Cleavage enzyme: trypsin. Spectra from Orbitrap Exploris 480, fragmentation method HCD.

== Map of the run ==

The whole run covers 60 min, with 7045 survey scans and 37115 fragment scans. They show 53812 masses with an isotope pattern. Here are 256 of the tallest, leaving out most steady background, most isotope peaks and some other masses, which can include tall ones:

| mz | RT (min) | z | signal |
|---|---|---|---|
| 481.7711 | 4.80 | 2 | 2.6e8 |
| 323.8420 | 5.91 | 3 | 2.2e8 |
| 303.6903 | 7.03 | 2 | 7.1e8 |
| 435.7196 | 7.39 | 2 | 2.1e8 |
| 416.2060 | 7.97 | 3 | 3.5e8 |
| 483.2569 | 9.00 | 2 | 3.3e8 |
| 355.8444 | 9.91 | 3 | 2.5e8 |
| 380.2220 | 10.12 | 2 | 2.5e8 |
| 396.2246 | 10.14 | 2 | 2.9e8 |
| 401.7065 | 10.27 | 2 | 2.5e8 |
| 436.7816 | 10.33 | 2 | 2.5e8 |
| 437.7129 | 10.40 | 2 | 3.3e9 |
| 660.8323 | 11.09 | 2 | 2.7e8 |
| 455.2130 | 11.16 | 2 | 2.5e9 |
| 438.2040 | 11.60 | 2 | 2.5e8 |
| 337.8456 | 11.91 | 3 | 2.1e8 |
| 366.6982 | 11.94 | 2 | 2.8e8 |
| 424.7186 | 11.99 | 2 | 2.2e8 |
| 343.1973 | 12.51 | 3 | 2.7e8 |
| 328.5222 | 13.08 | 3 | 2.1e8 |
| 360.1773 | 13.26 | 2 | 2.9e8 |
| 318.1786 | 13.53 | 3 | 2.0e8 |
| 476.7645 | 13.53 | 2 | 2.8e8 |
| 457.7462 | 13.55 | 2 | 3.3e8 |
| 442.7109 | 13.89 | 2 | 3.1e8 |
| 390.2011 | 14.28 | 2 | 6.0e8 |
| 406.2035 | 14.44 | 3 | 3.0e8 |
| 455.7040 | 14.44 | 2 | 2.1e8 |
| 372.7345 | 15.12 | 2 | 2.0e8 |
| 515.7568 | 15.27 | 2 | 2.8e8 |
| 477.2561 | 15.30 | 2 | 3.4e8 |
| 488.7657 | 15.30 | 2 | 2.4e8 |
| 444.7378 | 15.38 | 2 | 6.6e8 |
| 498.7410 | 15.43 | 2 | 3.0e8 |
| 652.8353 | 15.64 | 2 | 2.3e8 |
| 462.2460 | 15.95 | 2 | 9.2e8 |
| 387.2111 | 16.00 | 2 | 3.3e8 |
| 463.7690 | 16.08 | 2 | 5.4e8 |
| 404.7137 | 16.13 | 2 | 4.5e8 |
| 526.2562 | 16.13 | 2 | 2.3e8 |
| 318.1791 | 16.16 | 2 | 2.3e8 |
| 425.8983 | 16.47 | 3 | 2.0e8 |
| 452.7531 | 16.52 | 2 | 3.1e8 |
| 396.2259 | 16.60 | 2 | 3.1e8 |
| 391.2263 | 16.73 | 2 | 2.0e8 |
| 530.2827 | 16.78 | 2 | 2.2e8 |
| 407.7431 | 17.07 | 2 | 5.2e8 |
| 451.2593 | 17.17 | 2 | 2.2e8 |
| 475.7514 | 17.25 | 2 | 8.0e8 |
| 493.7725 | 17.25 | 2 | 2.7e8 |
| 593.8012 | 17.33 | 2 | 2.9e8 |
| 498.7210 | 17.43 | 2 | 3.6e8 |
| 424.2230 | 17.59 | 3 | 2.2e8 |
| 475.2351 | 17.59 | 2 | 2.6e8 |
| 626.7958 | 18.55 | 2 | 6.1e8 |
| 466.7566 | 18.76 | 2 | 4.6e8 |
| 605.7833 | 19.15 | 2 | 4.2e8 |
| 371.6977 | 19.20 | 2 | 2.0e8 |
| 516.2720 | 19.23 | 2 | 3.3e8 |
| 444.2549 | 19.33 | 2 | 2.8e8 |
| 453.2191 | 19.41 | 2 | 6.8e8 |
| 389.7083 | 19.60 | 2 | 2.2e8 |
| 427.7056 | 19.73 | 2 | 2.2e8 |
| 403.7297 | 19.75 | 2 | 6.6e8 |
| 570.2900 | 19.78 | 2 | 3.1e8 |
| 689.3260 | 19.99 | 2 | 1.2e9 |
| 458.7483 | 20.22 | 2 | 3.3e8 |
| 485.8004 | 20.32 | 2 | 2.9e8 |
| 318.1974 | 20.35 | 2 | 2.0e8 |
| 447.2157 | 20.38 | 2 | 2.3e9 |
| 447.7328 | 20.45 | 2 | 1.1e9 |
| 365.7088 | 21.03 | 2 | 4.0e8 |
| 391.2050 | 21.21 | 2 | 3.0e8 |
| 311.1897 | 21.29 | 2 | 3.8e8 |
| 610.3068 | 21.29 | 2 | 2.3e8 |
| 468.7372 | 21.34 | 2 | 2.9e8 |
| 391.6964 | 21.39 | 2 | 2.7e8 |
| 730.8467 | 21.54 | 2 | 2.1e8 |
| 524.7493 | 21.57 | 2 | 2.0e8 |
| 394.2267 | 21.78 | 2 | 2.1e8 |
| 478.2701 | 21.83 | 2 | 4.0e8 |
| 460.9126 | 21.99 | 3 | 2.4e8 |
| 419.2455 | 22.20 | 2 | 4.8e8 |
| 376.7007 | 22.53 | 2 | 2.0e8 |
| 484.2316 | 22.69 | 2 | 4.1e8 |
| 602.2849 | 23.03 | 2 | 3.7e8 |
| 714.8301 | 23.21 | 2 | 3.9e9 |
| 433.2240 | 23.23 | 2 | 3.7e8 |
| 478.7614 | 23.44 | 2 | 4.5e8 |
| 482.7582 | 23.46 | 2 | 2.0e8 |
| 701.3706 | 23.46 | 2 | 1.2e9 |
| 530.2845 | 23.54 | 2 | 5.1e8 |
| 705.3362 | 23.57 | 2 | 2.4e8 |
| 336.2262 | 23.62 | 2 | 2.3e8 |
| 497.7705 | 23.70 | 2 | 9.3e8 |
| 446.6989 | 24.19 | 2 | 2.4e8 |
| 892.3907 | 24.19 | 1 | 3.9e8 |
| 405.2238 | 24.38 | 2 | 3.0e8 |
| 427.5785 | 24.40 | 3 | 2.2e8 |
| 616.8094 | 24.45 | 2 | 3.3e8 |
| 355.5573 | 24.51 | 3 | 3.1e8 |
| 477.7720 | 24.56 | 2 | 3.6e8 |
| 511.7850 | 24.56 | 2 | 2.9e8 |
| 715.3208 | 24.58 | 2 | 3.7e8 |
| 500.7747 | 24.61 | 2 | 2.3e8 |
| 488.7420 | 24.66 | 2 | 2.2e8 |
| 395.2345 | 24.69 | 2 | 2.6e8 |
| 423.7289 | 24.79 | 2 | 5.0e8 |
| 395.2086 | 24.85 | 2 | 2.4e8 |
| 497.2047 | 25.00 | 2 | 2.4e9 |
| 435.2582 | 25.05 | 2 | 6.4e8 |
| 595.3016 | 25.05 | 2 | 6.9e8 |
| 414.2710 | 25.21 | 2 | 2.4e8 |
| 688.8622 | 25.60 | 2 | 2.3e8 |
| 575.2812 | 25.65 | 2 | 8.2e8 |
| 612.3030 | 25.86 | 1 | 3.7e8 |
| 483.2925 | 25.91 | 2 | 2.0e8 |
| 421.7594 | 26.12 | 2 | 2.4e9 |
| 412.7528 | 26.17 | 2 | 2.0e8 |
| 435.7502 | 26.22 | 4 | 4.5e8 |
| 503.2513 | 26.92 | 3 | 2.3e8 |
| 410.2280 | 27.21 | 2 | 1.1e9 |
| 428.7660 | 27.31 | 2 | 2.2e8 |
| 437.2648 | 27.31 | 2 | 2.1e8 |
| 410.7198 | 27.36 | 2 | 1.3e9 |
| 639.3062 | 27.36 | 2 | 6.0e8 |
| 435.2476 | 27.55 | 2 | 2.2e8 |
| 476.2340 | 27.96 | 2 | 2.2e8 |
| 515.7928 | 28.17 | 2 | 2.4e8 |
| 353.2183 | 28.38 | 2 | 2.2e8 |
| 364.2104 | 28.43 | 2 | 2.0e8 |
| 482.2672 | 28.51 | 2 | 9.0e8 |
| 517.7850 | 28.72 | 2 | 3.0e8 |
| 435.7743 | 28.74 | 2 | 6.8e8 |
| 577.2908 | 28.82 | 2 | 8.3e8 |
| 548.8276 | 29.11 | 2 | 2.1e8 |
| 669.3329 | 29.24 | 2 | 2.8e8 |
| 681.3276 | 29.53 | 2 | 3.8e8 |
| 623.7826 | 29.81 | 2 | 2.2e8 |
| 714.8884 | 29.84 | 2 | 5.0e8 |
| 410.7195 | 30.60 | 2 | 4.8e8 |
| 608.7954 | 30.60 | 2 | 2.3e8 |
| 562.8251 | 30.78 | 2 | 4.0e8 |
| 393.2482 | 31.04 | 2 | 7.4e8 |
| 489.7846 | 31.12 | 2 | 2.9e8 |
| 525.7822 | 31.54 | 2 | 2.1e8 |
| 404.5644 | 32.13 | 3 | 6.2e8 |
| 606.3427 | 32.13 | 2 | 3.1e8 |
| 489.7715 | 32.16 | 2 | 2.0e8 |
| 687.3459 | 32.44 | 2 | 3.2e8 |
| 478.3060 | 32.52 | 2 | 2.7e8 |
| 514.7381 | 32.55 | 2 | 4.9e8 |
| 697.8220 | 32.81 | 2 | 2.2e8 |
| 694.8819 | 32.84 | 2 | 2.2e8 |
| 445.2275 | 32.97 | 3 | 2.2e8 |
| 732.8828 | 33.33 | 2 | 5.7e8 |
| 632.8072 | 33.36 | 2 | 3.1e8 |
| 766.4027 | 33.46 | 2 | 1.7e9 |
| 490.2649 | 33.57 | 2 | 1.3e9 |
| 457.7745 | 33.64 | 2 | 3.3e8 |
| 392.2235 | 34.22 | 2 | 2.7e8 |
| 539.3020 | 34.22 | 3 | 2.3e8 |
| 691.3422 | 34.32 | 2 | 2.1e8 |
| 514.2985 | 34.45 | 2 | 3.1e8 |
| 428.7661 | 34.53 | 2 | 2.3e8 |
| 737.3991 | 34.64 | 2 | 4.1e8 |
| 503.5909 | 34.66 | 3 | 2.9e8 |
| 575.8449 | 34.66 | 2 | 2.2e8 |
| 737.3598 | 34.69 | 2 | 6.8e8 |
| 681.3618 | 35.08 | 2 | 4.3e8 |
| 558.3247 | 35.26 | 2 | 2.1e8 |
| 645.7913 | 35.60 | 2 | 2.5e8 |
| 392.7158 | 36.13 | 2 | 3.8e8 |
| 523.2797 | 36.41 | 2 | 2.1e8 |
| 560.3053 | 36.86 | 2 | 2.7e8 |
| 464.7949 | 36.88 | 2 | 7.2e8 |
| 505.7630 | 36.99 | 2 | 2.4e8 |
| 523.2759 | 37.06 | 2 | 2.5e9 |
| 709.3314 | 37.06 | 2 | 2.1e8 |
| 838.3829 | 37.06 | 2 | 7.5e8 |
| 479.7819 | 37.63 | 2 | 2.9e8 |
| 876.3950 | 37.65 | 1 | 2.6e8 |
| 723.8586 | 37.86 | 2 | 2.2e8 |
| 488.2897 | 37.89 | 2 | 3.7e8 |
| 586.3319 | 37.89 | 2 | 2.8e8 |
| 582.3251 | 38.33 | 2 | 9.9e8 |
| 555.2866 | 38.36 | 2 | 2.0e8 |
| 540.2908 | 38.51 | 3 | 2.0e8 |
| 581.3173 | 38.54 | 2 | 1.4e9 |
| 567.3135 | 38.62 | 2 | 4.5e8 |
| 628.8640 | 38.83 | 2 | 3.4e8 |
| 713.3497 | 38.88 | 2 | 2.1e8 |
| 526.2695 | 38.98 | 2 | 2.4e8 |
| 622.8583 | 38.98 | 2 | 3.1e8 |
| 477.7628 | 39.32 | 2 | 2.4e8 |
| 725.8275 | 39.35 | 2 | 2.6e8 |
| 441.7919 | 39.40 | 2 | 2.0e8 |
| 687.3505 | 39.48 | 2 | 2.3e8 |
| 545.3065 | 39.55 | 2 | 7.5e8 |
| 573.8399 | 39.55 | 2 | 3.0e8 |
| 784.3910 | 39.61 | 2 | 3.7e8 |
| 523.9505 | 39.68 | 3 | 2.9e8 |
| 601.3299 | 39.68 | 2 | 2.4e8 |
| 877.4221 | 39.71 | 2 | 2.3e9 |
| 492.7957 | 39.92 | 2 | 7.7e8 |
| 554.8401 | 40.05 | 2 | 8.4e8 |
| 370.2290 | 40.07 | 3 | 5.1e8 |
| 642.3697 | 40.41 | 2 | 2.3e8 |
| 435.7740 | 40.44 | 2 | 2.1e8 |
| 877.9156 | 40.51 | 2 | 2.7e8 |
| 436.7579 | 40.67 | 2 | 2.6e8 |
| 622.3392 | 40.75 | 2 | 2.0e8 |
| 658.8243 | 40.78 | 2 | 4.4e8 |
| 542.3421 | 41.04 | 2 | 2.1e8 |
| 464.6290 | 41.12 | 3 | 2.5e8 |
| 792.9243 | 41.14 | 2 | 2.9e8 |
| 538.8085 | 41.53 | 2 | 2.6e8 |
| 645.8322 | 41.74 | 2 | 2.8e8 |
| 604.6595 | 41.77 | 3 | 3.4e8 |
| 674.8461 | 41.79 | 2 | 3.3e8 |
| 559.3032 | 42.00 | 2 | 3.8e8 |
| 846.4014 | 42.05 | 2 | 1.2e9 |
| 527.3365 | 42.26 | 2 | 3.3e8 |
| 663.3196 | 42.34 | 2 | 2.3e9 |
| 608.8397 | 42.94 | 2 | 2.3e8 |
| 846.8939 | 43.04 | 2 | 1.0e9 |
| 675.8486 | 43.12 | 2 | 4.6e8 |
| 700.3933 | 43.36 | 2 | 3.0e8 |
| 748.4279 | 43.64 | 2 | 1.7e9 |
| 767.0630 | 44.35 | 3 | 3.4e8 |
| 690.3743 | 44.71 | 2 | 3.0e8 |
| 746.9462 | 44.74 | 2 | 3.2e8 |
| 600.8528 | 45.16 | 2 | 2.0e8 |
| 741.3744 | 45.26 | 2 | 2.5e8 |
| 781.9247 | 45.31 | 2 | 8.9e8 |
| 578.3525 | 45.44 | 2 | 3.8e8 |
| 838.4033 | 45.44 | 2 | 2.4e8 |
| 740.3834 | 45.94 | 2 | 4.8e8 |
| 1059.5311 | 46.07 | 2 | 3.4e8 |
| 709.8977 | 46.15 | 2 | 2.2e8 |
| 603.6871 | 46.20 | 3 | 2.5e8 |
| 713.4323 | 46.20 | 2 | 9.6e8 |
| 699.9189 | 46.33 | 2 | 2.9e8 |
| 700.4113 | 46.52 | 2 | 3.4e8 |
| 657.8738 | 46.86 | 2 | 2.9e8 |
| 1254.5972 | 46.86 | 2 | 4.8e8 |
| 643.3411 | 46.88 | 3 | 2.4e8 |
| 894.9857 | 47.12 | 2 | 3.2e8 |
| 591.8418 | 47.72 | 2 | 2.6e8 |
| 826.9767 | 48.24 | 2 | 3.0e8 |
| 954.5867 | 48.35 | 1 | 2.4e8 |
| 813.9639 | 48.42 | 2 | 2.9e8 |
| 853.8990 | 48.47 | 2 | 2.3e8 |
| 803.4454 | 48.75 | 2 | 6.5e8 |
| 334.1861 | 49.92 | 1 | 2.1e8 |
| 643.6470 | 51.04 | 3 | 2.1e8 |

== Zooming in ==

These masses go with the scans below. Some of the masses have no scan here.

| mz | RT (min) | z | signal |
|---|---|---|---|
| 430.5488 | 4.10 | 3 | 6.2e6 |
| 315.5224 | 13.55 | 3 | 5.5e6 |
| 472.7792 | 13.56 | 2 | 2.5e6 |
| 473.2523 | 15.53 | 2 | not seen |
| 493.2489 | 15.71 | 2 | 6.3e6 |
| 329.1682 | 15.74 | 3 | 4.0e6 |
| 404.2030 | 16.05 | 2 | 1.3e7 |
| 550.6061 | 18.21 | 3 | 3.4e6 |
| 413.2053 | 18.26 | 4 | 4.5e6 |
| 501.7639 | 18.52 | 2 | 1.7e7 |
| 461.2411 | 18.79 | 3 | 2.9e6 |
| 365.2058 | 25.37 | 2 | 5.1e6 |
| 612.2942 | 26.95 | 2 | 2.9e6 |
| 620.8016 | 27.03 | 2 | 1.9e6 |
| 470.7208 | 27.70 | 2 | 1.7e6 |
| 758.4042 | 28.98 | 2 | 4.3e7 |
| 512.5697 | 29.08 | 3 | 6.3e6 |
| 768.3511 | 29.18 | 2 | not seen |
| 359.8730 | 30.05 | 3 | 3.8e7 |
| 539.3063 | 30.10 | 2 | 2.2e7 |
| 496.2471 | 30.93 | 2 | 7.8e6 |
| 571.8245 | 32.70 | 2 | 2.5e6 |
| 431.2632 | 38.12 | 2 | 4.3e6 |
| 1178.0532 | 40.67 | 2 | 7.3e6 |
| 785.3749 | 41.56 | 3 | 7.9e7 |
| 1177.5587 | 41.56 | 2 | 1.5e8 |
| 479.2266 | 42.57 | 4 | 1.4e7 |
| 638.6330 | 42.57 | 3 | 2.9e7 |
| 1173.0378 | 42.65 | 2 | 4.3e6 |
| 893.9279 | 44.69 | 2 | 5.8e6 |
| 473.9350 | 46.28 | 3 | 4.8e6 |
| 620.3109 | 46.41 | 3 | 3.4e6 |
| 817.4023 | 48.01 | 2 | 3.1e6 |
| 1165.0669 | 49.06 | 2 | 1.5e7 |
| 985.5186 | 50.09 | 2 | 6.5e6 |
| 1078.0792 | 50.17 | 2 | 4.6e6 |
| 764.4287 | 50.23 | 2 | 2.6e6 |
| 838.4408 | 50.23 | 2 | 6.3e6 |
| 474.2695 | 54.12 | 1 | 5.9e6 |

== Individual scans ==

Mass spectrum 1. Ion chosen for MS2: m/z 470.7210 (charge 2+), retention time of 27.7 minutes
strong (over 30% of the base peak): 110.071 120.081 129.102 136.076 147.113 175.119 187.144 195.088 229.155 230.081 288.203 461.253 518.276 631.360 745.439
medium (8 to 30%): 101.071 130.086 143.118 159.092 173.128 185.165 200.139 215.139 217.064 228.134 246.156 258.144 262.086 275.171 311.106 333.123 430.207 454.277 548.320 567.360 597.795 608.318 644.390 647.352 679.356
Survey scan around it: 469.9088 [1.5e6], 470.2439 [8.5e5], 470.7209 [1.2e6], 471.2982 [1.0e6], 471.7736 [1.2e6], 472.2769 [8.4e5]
Peak labels:
101.071 Q immonium
120.081 F immonium
129.102 y1-H2O
130.086 y1-NH3
147.113 y1
159.092 W immonium
258.144 y2-NH3
262.086 b2
275.171 y2
333.123 b3
461.253 y3
608.318 y4
679.356 y5
Sequences that fit:
  M[+15.9949]NAFWQK: 0.99

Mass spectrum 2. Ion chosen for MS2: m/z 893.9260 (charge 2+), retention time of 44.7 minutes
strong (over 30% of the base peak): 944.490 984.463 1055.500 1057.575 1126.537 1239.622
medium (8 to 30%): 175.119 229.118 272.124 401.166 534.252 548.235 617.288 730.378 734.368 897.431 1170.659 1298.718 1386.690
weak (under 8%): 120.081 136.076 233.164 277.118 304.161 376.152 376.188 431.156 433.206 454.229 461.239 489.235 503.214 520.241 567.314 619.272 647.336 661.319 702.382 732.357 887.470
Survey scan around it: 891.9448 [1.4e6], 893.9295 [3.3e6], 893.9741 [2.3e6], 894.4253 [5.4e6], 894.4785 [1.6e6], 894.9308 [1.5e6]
Peak labels:
120.081 F immonium
136.076 Y immonium
175.119 y1
272.124 b3
304.161 y2
401.166 b4
520.241 a5
548.235 b5
661.319 b6
732.357 b7
Sequences that fit:
  GDVEFIAASYSINDER with an M+1 precursor: 0.80

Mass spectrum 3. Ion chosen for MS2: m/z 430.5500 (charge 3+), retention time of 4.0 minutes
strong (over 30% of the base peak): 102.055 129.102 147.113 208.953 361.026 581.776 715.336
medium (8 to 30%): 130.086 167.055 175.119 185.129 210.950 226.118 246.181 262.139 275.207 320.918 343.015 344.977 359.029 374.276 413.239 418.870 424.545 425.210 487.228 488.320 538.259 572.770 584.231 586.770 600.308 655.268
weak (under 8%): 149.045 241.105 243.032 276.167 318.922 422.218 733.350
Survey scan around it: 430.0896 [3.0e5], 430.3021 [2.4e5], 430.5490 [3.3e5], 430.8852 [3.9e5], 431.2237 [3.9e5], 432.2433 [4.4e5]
Peak labels:
102.055 a1
129.102 y1-H2O
130.086 y1-NH3
147.113 y1
275.207 y2
374.276 y3
424.545 precursor-H2O^3
488.320 y4
584.231 b5-H2O
655.268 b6-H2O
Sequences that fit:
  EDNKDAENVKK: 0.90

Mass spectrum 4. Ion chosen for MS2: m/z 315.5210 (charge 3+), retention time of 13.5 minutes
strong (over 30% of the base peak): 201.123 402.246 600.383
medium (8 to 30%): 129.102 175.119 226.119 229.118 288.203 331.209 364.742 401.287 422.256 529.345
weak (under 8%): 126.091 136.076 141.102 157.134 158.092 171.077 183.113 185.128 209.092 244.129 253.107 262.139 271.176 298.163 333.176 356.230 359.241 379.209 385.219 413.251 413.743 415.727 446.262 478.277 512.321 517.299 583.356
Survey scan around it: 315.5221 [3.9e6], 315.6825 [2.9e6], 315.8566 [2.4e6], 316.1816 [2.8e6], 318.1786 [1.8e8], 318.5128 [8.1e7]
Peak labels:
158.092 y1-NH3
175.119 y1
271.176 y2-NH3
288.203 y2
356.230 y6-NH3^2
364.742 y6^2
401.287 y3
413.251 y7-H2O^2
413.743 y7-NH3^2
422.256 y7^2
512.321 y4-NH3
529.345 y4
583.356 y5-NH3
600.383 y5
Sequences that fit:
  TDKAQLLR: 0.99

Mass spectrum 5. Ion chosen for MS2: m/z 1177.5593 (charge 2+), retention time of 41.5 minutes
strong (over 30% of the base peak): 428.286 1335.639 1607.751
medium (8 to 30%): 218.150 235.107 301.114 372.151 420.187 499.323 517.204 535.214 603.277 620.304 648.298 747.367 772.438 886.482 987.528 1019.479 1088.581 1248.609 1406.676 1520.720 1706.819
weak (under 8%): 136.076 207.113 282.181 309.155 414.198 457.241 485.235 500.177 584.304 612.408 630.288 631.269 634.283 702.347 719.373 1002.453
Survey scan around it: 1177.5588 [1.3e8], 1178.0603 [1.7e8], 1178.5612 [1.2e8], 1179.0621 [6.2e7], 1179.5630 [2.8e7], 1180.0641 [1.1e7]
Peak labels:
136.076 Y immonium
207.113 a2
218.150 y2
235.107 b2
282.181 LAP internal
301.114 GQD internal
372.151 AGQD internal
414.198 GQDI internal
420.187 b4
428.286 y4
499.323 y5
517.204 b5-H2O
535.214 b5
612.408 y6
620.304 a6
630.288 b6-H2O
631.269 b6-NH3
648.298 b6
719.373 a7
747.367 b7
772.438 y7
886.482 y8
987.528 y9
1002.453 b10-NH3
1019.479 b10
1088.581 y10
1248.609 y11
1335.639 y12
1406.676 y13
1520.720 y14
1607.751 y15
1706.819 y16
Sequences that fit:
  YAGQDIVSNASC[+57.0215]TTNC[+57.0215]LAPLAK: 0.99

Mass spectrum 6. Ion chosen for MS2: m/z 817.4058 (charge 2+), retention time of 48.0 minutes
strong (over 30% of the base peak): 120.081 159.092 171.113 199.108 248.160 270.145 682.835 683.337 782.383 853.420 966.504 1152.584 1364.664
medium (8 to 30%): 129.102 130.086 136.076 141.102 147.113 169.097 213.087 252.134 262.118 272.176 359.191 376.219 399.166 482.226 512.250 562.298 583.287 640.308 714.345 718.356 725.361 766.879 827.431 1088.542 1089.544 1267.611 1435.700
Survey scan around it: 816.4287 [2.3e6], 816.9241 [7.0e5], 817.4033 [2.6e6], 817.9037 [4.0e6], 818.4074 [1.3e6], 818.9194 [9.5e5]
Peak labels:
129.102 y1-H2O
130.086 y1-NH3
136.076 Y immonium
141.102 PA-CO internal
147.113 y1
159.092 W immonium
169.097 PA internal
171.113 a2
199.108 b2
213.087 PD internal
248.160 y2
252.134 b3-H2O
270.145 b3
359.191 y3-NH3
376.219 y3
399.166 PDW internal
482.226 b5
512.250 PDWL internal
562.298 y4
583.287 PDWLA internal
640.308 PDWLAG internal
682.835 y11^2
683.337 y11^2 iso1
718.356 y12^2
725.361 y5
766.879 y13^2
782.383 y6
853.420 y7
966.504 y8
1152.584 y9
1267.611 y10
1364.664 y11
1435.700 y12
Sequences that fit:
  TPAPDWLAGYWQTK: 0.99

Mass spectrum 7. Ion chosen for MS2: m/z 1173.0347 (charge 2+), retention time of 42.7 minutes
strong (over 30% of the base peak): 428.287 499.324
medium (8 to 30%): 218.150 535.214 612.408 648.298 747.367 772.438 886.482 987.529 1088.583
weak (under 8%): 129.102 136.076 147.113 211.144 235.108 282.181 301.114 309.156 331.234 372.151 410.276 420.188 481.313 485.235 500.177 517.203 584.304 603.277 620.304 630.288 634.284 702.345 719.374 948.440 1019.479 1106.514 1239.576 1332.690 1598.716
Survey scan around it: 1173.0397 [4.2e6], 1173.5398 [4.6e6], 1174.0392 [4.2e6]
Relative to scan 5, this peptide measures about 9.05 Da lighter. The peaks in common include that scan's y2, y4, y5, y6, y7, y8, y9 and y10. Moved by the same mass: scan 5's y11 to 1239.576, y15 to 1598.716.
Peak labels:
129.102 y1-H2O
136.076 Y immonium
147.113 y1
211.144 PL internal
218.150 y2
235.108 b2
282.181 LAP internal
301.114 GQD internal
331.234 y3
372.151 AGQD internal
410.276 y4-H2O
420.188 b4
428.287 y4
499.324 y5
517.203 b5-H2O
535.214 b5
612.408 y6
620.304 a6
630.288 b6-H2O
648.298 b6
719.374 a7
747.367 b7
772.438 y7
886.482 y8
948.440 b9
987.529 y9
1019.479 b10
1088.583 y10
1106.514 b11
1239.576 y11
1598.716 y15
Sequences that fit:
  YAGQDIVSNASC[+47.9847]TTNC[+57.0215]LAPLAK: 0.90

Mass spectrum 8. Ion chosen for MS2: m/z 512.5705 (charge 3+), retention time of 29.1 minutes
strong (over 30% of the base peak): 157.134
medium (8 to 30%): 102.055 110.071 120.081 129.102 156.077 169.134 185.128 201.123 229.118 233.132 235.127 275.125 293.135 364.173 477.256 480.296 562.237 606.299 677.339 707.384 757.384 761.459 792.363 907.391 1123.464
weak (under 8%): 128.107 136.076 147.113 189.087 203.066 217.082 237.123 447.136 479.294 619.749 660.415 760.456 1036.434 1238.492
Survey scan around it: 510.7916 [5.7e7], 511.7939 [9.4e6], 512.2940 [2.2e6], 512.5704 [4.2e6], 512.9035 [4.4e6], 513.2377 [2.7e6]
Peak labels:
102.055 E immonium
110.071 H immonium
156.077 y1
157.134 a2
185.128 b2
189.087 SE-CO internal
201.123 LD-CO internal
203.066 DS internal
217.082 SE internal
229.118 LD internal
275.125 y2-H2O
293.135 y2
364.173 y3
447.136 DSED internal
477.256 y4
562.237 y10^2
606.299 y5
619.749 y11^2
677.339 y6
792.363 y7
907.391 y8
1036.434 y9
1123.464 y10
1238.492 y11
Sequences that fit:
  AILDSEDDAELAHH: 0.99

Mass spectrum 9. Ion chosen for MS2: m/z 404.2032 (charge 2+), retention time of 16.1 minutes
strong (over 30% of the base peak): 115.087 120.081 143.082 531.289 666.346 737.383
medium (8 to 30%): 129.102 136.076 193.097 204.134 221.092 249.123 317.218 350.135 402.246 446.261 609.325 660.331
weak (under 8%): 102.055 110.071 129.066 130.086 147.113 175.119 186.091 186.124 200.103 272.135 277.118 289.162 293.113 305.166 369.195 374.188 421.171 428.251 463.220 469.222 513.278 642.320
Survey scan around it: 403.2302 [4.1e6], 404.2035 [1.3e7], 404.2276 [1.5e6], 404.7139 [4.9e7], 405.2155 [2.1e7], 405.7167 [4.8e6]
Peak labels: no assignments
Sequences that fit: no peptide assigned

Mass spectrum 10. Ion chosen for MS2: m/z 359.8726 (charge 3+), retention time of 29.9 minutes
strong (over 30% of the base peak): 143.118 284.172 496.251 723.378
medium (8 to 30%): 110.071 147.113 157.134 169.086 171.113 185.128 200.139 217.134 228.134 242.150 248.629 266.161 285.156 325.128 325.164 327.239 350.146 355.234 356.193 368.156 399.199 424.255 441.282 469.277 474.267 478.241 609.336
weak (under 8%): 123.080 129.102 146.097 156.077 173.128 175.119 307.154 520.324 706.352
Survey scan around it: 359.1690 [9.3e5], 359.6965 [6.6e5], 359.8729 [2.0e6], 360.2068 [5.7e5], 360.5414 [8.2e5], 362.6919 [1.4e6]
Peak labels:
110.071 H immonium
129.102 y1-H2O
143.118 GI-CO internal
147.113 y1
157.134 a2
171.113 GI internal
185.128 b2
200.139 IN-CO internal
228.134 IN internal
242.150 b3
248.629 y4^2
266.161 y2-H2O
284.172 y2
285.156 GIN internal
327.239 a4
350.146 PDH internal
355.234 b4
356.193 AGIN internal
399.199 y3
441.282 a5
469.277 b5
478.241 y4-H2O
496.251 y4
609.336 y5
706.352 y6-NH3
723.378 y6
Sequences that fit:
  IAGINIPDHK: 0.99

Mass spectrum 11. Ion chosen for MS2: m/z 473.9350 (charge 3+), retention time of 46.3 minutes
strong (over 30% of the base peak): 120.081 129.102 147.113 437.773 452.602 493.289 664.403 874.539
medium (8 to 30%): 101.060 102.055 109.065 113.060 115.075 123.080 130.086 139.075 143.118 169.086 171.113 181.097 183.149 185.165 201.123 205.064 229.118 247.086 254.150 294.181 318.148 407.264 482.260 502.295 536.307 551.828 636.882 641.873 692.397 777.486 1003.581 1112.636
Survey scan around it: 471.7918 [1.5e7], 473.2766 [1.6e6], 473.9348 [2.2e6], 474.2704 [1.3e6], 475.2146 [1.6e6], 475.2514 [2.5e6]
Peak labels:
102.055 E immonium
120.081 F immonium
129.102 y1-H2O
130.086 y1-NH3
143.118 GL-CO internal
147.113 y1
171.113 GL internal
201.123 VE-CO internal
205.064 b2
229.118 VE internal
254.150 b3-CH4SO
294.181 y2
318.148 b3
407.264 y3
437.773 y7^2
452.602 precursor-CH4SO^3
482.260 b5-CH4SO
493.289 y8-H2O^2
502.295 y8^2
536.307 y4
551.828 y9^2
636.882 y11^2
664.403 y5
692.397 b7-CH4SO
777.486 y6
874.539 y7
1003.581 y8
Sequences that fit:
  M[+15.9949]GLVEPLKELFK: 0.99

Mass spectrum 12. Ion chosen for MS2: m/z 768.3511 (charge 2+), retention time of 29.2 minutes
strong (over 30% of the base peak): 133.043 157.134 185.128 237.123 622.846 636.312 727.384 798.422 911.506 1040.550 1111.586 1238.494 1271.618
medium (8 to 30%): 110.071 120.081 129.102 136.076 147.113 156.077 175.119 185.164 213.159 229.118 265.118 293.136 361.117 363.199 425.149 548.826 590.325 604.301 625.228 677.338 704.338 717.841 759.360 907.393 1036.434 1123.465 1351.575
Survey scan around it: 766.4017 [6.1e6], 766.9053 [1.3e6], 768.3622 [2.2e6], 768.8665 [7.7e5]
Same neutral mass as scan 8, at another charge and at about the same time. The peaks in common include that scan's b2, y1, y2, y6, y8, y9, y10 and y11.
Peak labels:
110.071 H immonium
156.077 y1
157.134 a2
185.128 b2
293.136 y2
677.338 y6
907.393 y8
1036.434 y9
1123.465 y10
1238.494 y11
1351.575 y12
Sequences that fit:
  AILDSEDDAELAHH: 0.99

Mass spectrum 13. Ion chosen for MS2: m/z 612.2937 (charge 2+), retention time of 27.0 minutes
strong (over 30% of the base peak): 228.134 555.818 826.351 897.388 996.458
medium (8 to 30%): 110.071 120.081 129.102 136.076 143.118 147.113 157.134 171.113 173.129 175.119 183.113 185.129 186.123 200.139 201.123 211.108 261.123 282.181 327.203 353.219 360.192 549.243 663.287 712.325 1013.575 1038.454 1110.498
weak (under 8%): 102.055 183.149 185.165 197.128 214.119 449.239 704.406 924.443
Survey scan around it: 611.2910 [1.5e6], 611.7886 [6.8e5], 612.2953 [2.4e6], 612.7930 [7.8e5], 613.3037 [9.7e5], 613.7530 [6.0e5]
Peak labels:
136.076 Y immonium
143.118 VA-CO internal
171.113 VA internal
175.119 y1
186.123 NV-CO internal
200.139 a2
211.108 b2-NH3
214.119 NV internal
228.134 b2
327.203 b3
549.243 y4
663.287 y5
826.351 y6
897.388 y7
996.458 y8
1110.498 y9
Sequences that fit:
  LNVAYNC[+57.0215]VDR: 0.99

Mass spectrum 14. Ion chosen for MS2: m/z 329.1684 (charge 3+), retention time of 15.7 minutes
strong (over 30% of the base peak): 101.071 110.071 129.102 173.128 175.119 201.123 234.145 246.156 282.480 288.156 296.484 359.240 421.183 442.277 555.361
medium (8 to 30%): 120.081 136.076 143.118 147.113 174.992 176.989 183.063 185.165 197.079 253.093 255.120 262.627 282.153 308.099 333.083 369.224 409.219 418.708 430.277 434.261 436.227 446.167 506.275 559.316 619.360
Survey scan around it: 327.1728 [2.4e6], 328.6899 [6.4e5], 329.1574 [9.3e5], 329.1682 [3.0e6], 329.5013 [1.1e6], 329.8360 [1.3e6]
Peak labels:
110.071 H immonium
175.119 y1
246.156 y2
359.240 y3
436.227 y7^2
442.277 y4-CH4SO
506.275 y4
555.361 y5-CH4SO
619.360 y5
Sequences that fit:
  NDHLM[+15.9949]LAR: 0.99

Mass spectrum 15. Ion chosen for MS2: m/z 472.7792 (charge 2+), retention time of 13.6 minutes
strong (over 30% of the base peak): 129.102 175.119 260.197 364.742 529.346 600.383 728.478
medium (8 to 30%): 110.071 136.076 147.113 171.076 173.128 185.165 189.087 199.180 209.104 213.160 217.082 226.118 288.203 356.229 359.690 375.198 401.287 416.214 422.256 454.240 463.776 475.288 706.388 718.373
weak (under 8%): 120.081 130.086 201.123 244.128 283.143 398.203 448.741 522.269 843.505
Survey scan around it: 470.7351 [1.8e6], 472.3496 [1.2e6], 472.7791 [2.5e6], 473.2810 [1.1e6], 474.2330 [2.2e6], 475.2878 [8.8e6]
The same neutral mass as scan 4, in a different charge state and at about the same time. Shared peaks include scan 4's y1, y2, y3, y4, y5, y6^2 and y7^2.
Peak labels:
175.119 y1
189.087 a2
217.082 b2
244.128 DK internal
288.203 y2
356.229 y6-NH3^2
364.742 y6^2
398.203 b4-H2O
401.287 y3
416.214 b4
422.256 y7^2
463.776 precursor-H2O^2
529.346 y4
600.383 y5
728.478 y6
843.505 y7
Sequences that fit:
  TDKAQLLR: 0.99

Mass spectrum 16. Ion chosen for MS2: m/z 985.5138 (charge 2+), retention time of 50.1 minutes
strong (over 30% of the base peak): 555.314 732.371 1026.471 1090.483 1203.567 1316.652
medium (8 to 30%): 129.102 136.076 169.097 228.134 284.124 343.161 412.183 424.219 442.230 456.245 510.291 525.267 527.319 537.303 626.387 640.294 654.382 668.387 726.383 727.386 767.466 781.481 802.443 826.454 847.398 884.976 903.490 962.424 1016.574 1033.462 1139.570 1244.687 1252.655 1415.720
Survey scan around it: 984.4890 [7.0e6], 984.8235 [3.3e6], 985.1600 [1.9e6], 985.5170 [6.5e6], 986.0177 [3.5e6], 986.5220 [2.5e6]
Peak labels:
129.102 a2
228.134 GGL internal
343.161 GGLD internal
424.219 b5-H2O
442.230 b5
527.319 a6
537.303 b6-H2O
555.314 b6
626.387 a7
654.382 b7
732.371 y6
767.466 b8
847.398 y7
962.424 y8
1033.462 y9
1090.483 y10
1139.570 y11-CH4SO
1203.567 y11
1252.655 y12-CH4SO
1316.652 y12
1415.720 y13
Sequences that fit:
  VGGLDLVLIGADDPEAM[+15.9949]LR: 0.99
Looks chimeric with: VTPADQIDIITGALAGTANK, 2+, precursor 985.03. Ions: y9 802.443, y10 903.490, y11 1016.574, y13 1244.687

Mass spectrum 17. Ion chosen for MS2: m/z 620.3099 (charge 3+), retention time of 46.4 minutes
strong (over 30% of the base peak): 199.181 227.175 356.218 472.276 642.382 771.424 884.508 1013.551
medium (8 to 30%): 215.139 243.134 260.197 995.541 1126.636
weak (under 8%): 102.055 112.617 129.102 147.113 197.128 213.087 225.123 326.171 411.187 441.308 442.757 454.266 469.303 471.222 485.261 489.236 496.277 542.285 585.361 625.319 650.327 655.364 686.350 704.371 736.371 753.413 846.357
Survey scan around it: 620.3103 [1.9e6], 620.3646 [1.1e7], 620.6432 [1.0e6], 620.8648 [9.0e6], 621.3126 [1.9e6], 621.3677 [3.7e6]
Peak labels:
129.102 y1-H2O
147.113 y1
471.222 b4-H2O
489.236 b4
650.327 y10^2
704.371 y12-CH4SO^2
736.371 y12^2
846.357 y6
Sequences that fit:
  [-17.0265]-QYITALNIIHYM[+15.9949]HDK: 0.90
Looks chimeric with: ILEIEGLPDLK, 2+, precursor 620.37. Ions: b2 227.175, y2 260.197, b3 356.218, b4 469.303, y4 472.276, y5 585.361, y6 642.382, b6 655.364, y7 771.424, y8 884.508, y9 1013.551, y10 1126.636

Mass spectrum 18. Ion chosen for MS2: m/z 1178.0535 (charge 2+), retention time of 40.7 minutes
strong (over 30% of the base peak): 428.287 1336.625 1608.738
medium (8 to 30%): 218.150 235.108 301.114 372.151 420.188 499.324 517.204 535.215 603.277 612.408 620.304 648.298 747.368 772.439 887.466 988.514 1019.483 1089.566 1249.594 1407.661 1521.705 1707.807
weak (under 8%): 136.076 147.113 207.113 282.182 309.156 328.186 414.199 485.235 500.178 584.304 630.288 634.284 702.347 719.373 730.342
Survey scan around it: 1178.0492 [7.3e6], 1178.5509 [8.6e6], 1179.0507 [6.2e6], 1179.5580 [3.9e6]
Against scan 5, the neutral mass is about 0.99 Da heavier. The peaks in common include scan 5's b6, b7, b10, y2, y4, y5, y6 and y7. Shifted by that mass: scan 5's y8 to 887.466, y9 to 988.514, y10 to 1089.566, y11 to 1249.594, y12 to 1336.625.
Peak labels:
136.076 Y immonium
147.113 y1
207.113 a2
218.150 y2
235.108 b2
282.182 LAP internal
301.114 GQD internal
328.186 DIV internal
372.151 AGQD internal
414.199 GQDI internal
420.188 b4
428.287 y4
499.324 y5
517.204 b5-H2O
535.215 b5
612.408 y6
620.304 a6
630.288 b6-H2O
648.298 b6
719.373 a7
730.342 b7-NH3
747.368 b7
772.439 y7
887.466 y8
988.514 y9
1019.483 b10
1089.566 y10
1249.594 y11
1336.625 y12
1407.661 y13
1521.705 y14
1608.738 y15
1707.807 y16
Sequences that fit:
  YAGQDIVSNASC[+57.0215]TTN[+0.9840]C[+57.0215]LAPLAK: 0.99

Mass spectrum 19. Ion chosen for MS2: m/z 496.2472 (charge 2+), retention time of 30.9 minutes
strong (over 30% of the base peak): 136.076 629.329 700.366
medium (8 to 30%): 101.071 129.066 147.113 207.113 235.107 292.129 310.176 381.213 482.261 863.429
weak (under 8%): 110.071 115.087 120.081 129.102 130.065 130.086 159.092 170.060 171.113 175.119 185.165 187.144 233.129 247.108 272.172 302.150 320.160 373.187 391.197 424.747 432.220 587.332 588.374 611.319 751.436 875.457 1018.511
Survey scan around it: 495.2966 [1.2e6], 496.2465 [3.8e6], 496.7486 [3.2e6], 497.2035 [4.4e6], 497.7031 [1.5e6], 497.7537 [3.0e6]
Peak labels:
101.071 a2
120.081 F immonium
129.066 b2
129.102 y1-H2O
130.086 y1-NH3
136.076 Y immonium
147.113 y1
207.113 AY-CO internal
235.107 AY internal
292.129 b3
302.150 AFT-H2O internal
310.176 y2
320.160 AFT internal
381.213 y3
391.197 AFTA internal
432.220 y7^2
482.261 y4
611.319 y5-H2O
629.329 y5
700.366 y6
863.429 y7
Sequences that fit:
  GAYAFTAYK: 0.99

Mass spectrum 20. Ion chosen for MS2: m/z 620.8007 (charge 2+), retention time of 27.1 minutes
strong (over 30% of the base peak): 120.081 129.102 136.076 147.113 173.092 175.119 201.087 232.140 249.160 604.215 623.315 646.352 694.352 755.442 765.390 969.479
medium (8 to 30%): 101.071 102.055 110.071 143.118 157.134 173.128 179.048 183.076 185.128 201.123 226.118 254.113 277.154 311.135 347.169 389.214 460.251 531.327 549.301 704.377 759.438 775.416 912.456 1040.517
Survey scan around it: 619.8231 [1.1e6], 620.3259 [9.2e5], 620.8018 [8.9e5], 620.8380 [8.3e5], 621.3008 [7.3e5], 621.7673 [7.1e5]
Peak labels:
101.071 Q immonium
102.055 a1
120.081 F immonium
129.102 y1-H2O
136.076 Y immonium
147.113 y1
173.092 a2
183.076 b2-H2O
201.087 b2
254.113 b3-H2O
311.135 b4-H2O
347.169 AAGF internal
389.214 y3
460.251 y4
623.315 y5
694.352 y6
765.390 y7
912.456 y8
969.479 y9
1040.517 y10
Sequences that fit:
  EAAGFAAYANQK: 0.99

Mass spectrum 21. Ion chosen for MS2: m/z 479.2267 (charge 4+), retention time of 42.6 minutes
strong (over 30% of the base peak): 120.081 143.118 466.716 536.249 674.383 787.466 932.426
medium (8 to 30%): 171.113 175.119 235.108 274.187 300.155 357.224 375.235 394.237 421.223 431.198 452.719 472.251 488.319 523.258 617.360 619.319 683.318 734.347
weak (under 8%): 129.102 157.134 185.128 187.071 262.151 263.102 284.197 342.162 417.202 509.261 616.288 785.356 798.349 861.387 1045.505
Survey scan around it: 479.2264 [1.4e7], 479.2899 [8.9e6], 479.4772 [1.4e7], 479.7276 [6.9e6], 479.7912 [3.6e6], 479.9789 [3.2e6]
Peak labels:
120.081 F immonium
157.134 AI-CO internal
175.119 y1
185.128 AI internal
187.071 AD internal
235.108 DF-CO internal
263.102 DF internal
274.187 y2
300.155 IAD internal
342.162 y5^2
357.224 y3-CH4SO
421.223 y3
431.198 b7^2
466.716 b8^2
472.251 y4-CH4SO
523.258 b9^2
536.249 y4
616.288 b11^2
619.319 y5-CH4SO
683.318 y5
734.347 y6-CH4SO
798.349 y6
861.387 b7
932.426 b8
1045.505 b9
Sequences that fit:
  FKDHDFAAIADFDM[+15.9949]VR: 0.99

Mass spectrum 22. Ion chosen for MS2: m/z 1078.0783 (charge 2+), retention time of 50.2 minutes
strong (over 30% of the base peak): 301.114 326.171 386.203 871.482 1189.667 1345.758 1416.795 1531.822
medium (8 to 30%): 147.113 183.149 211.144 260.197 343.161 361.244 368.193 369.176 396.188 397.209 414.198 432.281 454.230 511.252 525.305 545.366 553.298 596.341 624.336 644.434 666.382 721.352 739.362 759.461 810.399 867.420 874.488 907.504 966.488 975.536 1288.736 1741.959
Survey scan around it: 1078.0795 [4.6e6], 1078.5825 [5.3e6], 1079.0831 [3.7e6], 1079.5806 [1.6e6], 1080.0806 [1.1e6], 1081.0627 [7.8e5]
Peak labels:
147.113 y1
183.149 PL-CO internal
211.144 PL internal
260.197 y2
301.114 GGDA internal
326.171 PLD internal
343.161 b4
361.244 y3
386.203 a5
396.188 b5-H2O
397.209 DAPL internal
414.198 b5
432.281 y4
454.230 PLDAG internal
511.252 b6
545.366 y5
553.298 PLDAGV internal
596.341 a7
624.336 b7
644.434 y6
721.352 b8-H2O
739.362 b8
759.461 y7
810.399 b9
867.420 b10
871.482 y17^2
874.488 y8
966.488 b11
975.536 y9
1189.667 y11
1288.736 y12
1345.758 y13
1416.795 y14
1531.822 y15
1741.959 y17
Sequences that fit:
  LGGDAPLDAGVLTTDDVIATIK: 0.99

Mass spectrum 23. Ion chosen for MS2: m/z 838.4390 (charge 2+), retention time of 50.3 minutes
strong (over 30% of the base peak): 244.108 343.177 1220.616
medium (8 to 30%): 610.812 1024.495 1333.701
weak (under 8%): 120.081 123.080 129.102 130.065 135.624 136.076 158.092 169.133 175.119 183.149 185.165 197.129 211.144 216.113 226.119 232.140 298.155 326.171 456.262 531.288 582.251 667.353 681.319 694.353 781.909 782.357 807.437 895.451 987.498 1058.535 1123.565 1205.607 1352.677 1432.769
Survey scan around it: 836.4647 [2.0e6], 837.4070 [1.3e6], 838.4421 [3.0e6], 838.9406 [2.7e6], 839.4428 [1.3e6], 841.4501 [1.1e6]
Peak labels:
136.076 Y immonium
158.092 y1-NH3
169.133 PV-CO internal
175.119 y1
183.149 IP-CO internal
197.129 PV internal
211.144 IP internal
216.113 a2
244.108 b2
326.171 PVE internal
343.177 b3
456.262 b4
582.251 y4
610.812 y10^2
667.353 y11^2
681.319 y5
895.451 y7
1024.495 y8
1123.565 y9
1220.616 y10
1333.701 y11
1432.769 y12
Sequences that fit:
  GWVIPVEITVYEDR: 0.99

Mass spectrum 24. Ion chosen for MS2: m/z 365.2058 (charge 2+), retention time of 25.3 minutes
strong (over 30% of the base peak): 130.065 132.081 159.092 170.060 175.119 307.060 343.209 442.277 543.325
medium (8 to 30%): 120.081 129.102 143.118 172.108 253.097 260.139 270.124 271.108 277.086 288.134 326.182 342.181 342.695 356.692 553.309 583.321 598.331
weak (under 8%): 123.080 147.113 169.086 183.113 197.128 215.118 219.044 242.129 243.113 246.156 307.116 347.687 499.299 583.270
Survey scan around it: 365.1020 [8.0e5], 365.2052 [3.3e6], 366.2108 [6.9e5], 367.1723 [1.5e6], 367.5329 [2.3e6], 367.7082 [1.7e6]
Peak labels: no assignments
Sequences that fit: no confident match

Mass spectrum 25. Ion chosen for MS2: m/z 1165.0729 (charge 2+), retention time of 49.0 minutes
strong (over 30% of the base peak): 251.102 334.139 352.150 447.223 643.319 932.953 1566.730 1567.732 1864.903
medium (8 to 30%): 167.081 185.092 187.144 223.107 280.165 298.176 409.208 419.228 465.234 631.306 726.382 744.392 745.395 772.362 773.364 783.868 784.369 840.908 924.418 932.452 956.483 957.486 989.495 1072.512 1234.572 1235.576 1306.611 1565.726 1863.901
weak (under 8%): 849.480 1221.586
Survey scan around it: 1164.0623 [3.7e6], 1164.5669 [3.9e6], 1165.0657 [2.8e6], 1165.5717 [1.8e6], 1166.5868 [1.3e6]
Peak labels: no assignments
Sequences that fit: unknown
Seems to contain ions of: SYTLPSLPYAYDALEPHFDK, 2+, precursor 1164.06. Ions: b2 251.102, b3 352.150, y3 409.208, b4 465.234, y5 643.319, y6 772.362, y8 956.483, y10 1234.572, y13 1565.726

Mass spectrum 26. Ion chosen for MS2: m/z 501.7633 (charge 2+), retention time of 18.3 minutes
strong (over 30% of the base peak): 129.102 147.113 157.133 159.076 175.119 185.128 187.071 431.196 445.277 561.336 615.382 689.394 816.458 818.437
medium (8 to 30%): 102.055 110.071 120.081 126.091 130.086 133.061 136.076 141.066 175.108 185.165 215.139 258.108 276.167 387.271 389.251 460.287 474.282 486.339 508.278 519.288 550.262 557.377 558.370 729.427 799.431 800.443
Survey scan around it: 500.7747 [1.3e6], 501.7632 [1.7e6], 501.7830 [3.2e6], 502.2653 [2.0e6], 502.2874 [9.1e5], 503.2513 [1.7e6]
Peak labels:
129.102 y1-H2O
130.086 y1-NH3
147.113 y1
159.076 a2
187.071 b2
445.277 y5
615.382 y7
729.427 y8
799.431 y9-NH3
816.458 y9
Sequences that fit:
  DASNGLGAAVK: 0.99

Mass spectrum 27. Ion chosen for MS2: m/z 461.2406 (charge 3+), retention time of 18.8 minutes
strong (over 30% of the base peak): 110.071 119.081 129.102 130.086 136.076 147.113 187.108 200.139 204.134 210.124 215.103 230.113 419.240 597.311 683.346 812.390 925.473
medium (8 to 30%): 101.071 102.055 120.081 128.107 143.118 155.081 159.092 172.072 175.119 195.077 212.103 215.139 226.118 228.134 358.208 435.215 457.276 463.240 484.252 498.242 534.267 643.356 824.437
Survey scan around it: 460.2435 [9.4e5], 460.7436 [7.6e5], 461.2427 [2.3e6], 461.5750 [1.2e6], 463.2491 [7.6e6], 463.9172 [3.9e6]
Peak labels:
101.071 Q immonium
102.055 E immonium
110.071 H immonium
129.102 y1-H2O
130.086 y1-NH3
147.113 y1
212.103 b2-H2O
230.113 b2
463.240 y8^2
484.252 y4
683.346 y6
812.390 y7
925.473 y8
Sequences that fit:
  TQNLLEAQHAEK: 0.99

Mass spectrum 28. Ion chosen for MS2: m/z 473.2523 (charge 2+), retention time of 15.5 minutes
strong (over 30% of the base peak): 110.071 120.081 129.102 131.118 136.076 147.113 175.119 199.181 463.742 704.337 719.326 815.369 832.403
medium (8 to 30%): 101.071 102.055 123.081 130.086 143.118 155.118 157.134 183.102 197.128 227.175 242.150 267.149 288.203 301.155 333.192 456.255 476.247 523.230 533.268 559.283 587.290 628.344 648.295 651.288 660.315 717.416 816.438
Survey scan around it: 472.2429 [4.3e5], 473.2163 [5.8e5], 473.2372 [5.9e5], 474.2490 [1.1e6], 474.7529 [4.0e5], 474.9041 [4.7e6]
Peak labels:
175.119 y1
199.181 a2
227.175 b2
533.268 y5
648.295 y6
719.326 y7
Sequences that fit:
  ILADADTAR: 0.90

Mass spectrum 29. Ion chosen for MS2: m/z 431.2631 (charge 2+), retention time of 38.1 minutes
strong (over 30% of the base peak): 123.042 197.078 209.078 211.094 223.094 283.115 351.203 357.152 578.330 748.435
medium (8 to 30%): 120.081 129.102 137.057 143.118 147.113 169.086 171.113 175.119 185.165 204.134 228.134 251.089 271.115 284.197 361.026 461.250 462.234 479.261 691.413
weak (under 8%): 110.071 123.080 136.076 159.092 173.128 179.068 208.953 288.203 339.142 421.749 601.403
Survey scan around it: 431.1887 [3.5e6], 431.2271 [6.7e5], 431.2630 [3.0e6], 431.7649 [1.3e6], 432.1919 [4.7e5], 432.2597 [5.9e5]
Peak labels:
120.081 F immonium
129.102 y1-H2O
143.118 a2
147.113 y1
171.113 b2
204.134 y2
228.134 VQ internal
284.197 b3
351.203 y3
461.250 y4-H2O
462.234 y4-NH3
479.261 y4
578.330 y5
691.413 y6
748.435 y7
Sequences that fit:
  LGLVQFGK: 0.99

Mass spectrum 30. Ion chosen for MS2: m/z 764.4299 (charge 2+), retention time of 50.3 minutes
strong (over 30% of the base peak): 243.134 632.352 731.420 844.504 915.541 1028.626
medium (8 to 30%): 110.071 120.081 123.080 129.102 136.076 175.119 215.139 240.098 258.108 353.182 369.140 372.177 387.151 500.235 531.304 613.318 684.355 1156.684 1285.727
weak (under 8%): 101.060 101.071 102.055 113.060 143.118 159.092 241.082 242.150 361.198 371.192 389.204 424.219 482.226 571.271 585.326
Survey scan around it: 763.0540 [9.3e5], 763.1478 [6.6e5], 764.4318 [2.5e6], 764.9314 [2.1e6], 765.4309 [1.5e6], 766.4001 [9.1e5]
Peak labels: no assignments
Sequences that fit: no confident match

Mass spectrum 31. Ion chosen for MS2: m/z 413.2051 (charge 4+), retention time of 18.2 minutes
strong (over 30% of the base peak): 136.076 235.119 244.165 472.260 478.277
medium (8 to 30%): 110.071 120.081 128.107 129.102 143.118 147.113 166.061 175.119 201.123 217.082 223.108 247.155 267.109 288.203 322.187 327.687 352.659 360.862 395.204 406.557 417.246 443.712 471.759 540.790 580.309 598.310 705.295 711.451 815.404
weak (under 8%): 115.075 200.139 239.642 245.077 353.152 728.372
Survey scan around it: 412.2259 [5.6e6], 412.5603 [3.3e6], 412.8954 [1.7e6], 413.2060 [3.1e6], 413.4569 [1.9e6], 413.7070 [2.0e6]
Peak labels:
110.071 H immonium
129.102 y1-H2O
136.076 Y immonium
147.113 y1
201.123 LS internal
235.119 PH internal
239.642 y4^2
244.165 y2
352.659 b7-H2O^2
353.152 b7-NH3^2
478.277 y4
705.295 b7-NH3
728.372 y6
815.404 y7
Sequences that fit:
  QEVHGNGLSSYPHPK: 0.90

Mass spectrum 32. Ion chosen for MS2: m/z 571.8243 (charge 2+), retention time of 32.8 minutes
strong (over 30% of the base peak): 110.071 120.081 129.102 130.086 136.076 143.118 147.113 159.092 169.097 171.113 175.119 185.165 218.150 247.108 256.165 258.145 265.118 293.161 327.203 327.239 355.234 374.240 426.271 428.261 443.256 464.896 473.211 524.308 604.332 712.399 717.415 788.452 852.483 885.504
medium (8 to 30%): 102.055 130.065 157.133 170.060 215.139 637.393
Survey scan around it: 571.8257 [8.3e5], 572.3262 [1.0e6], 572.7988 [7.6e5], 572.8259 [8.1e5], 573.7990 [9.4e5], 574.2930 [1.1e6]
Peak labels:
102.055 E immonium
129.102 y1-H2O
130.086 y1-NH3
143.118 a2
147.113 y1
171.113 b2
258.145 b3
443.256 y8^2
604.332 y5
717.415 y6
788.452 y7
885.504 y8
Sequences that fit:
  GLSPAISIEQK: 0.99

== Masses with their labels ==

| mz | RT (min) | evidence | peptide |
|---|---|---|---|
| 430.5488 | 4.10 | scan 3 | EDNKDAENVKK |
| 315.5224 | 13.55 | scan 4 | TDKAQLLR |
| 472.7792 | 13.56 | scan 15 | TDKAQLLR |
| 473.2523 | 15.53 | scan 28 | ILADADTAR |
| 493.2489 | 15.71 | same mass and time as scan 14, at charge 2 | NDHLM[+15.9949]LAR |
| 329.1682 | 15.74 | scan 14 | NDHLM[+15.9949]LAR |
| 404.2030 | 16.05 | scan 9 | unassigned |
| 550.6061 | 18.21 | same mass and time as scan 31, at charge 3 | QEVHGNGLSSYPHPK |
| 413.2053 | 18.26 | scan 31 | QEVHGNGLSSYPHPK |
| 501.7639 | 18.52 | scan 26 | DASNGLGAAVK |
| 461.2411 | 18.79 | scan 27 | TQNLLEAQHAEK |
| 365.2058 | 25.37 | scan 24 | unassigned |
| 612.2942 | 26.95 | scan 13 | LNVAYNC[+57.0215]VDR |
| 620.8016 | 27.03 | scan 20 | EAAGFAAYANQK |
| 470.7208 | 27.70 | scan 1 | M[+15.9949]NAFWQK |
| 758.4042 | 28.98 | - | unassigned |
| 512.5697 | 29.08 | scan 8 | AILDSEDDAELAHH |
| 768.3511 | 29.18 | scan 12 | AILDSEDDAELAHH |
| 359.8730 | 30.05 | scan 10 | IAGINIPDHK |
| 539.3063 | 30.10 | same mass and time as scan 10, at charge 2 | IAGINIPDHK |
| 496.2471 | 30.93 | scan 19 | GAYAFTAYK |
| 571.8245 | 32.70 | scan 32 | GLSPAISIEQK |
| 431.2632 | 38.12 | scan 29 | LGLVQFGK |
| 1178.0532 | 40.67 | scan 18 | YAGQDIVSNASC[+57.0215]TTN[+0.9840]C[+57.0215]LAPLAK |
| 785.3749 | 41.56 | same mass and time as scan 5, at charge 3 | YAGQDIVSNASC[+57.0215]TTNC[+57.0215]LAPLAK |
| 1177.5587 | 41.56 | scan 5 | YAGQDIVSNASC[+57.0215]TTNC[+57.0215]LAPLAK |
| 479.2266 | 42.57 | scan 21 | FKDHDFAAIADFDM[+15.9949]VR |
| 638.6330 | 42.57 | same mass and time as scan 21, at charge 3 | FKDHDFAAIADFDM[+15.9949]VR |
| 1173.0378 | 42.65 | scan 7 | YAGQDIVSNASC[+47.9847]TTNC[+57.0215]LAPLAK |
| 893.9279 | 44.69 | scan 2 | GDVEFIAASYSINDER with an M+1 precursor (uncertain) |
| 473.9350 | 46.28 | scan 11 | M[+15.9949]GLVEPLKELFK |
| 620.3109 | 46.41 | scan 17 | [-17.0265]-QYITALNIIHYM[+15.9949]HDK |
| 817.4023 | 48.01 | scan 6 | TPAPDWLAGYWQTK |
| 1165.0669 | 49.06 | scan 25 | unassigned |
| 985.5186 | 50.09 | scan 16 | VGGLDLVLIGADDPEAM[+15.9949]LR |
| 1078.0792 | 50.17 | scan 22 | LGGDAPLDAGVLTTDDVIATIK |
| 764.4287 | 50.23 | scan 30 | unassigned |
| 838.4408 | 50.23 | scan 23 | GWVIPVEITVYEDR |
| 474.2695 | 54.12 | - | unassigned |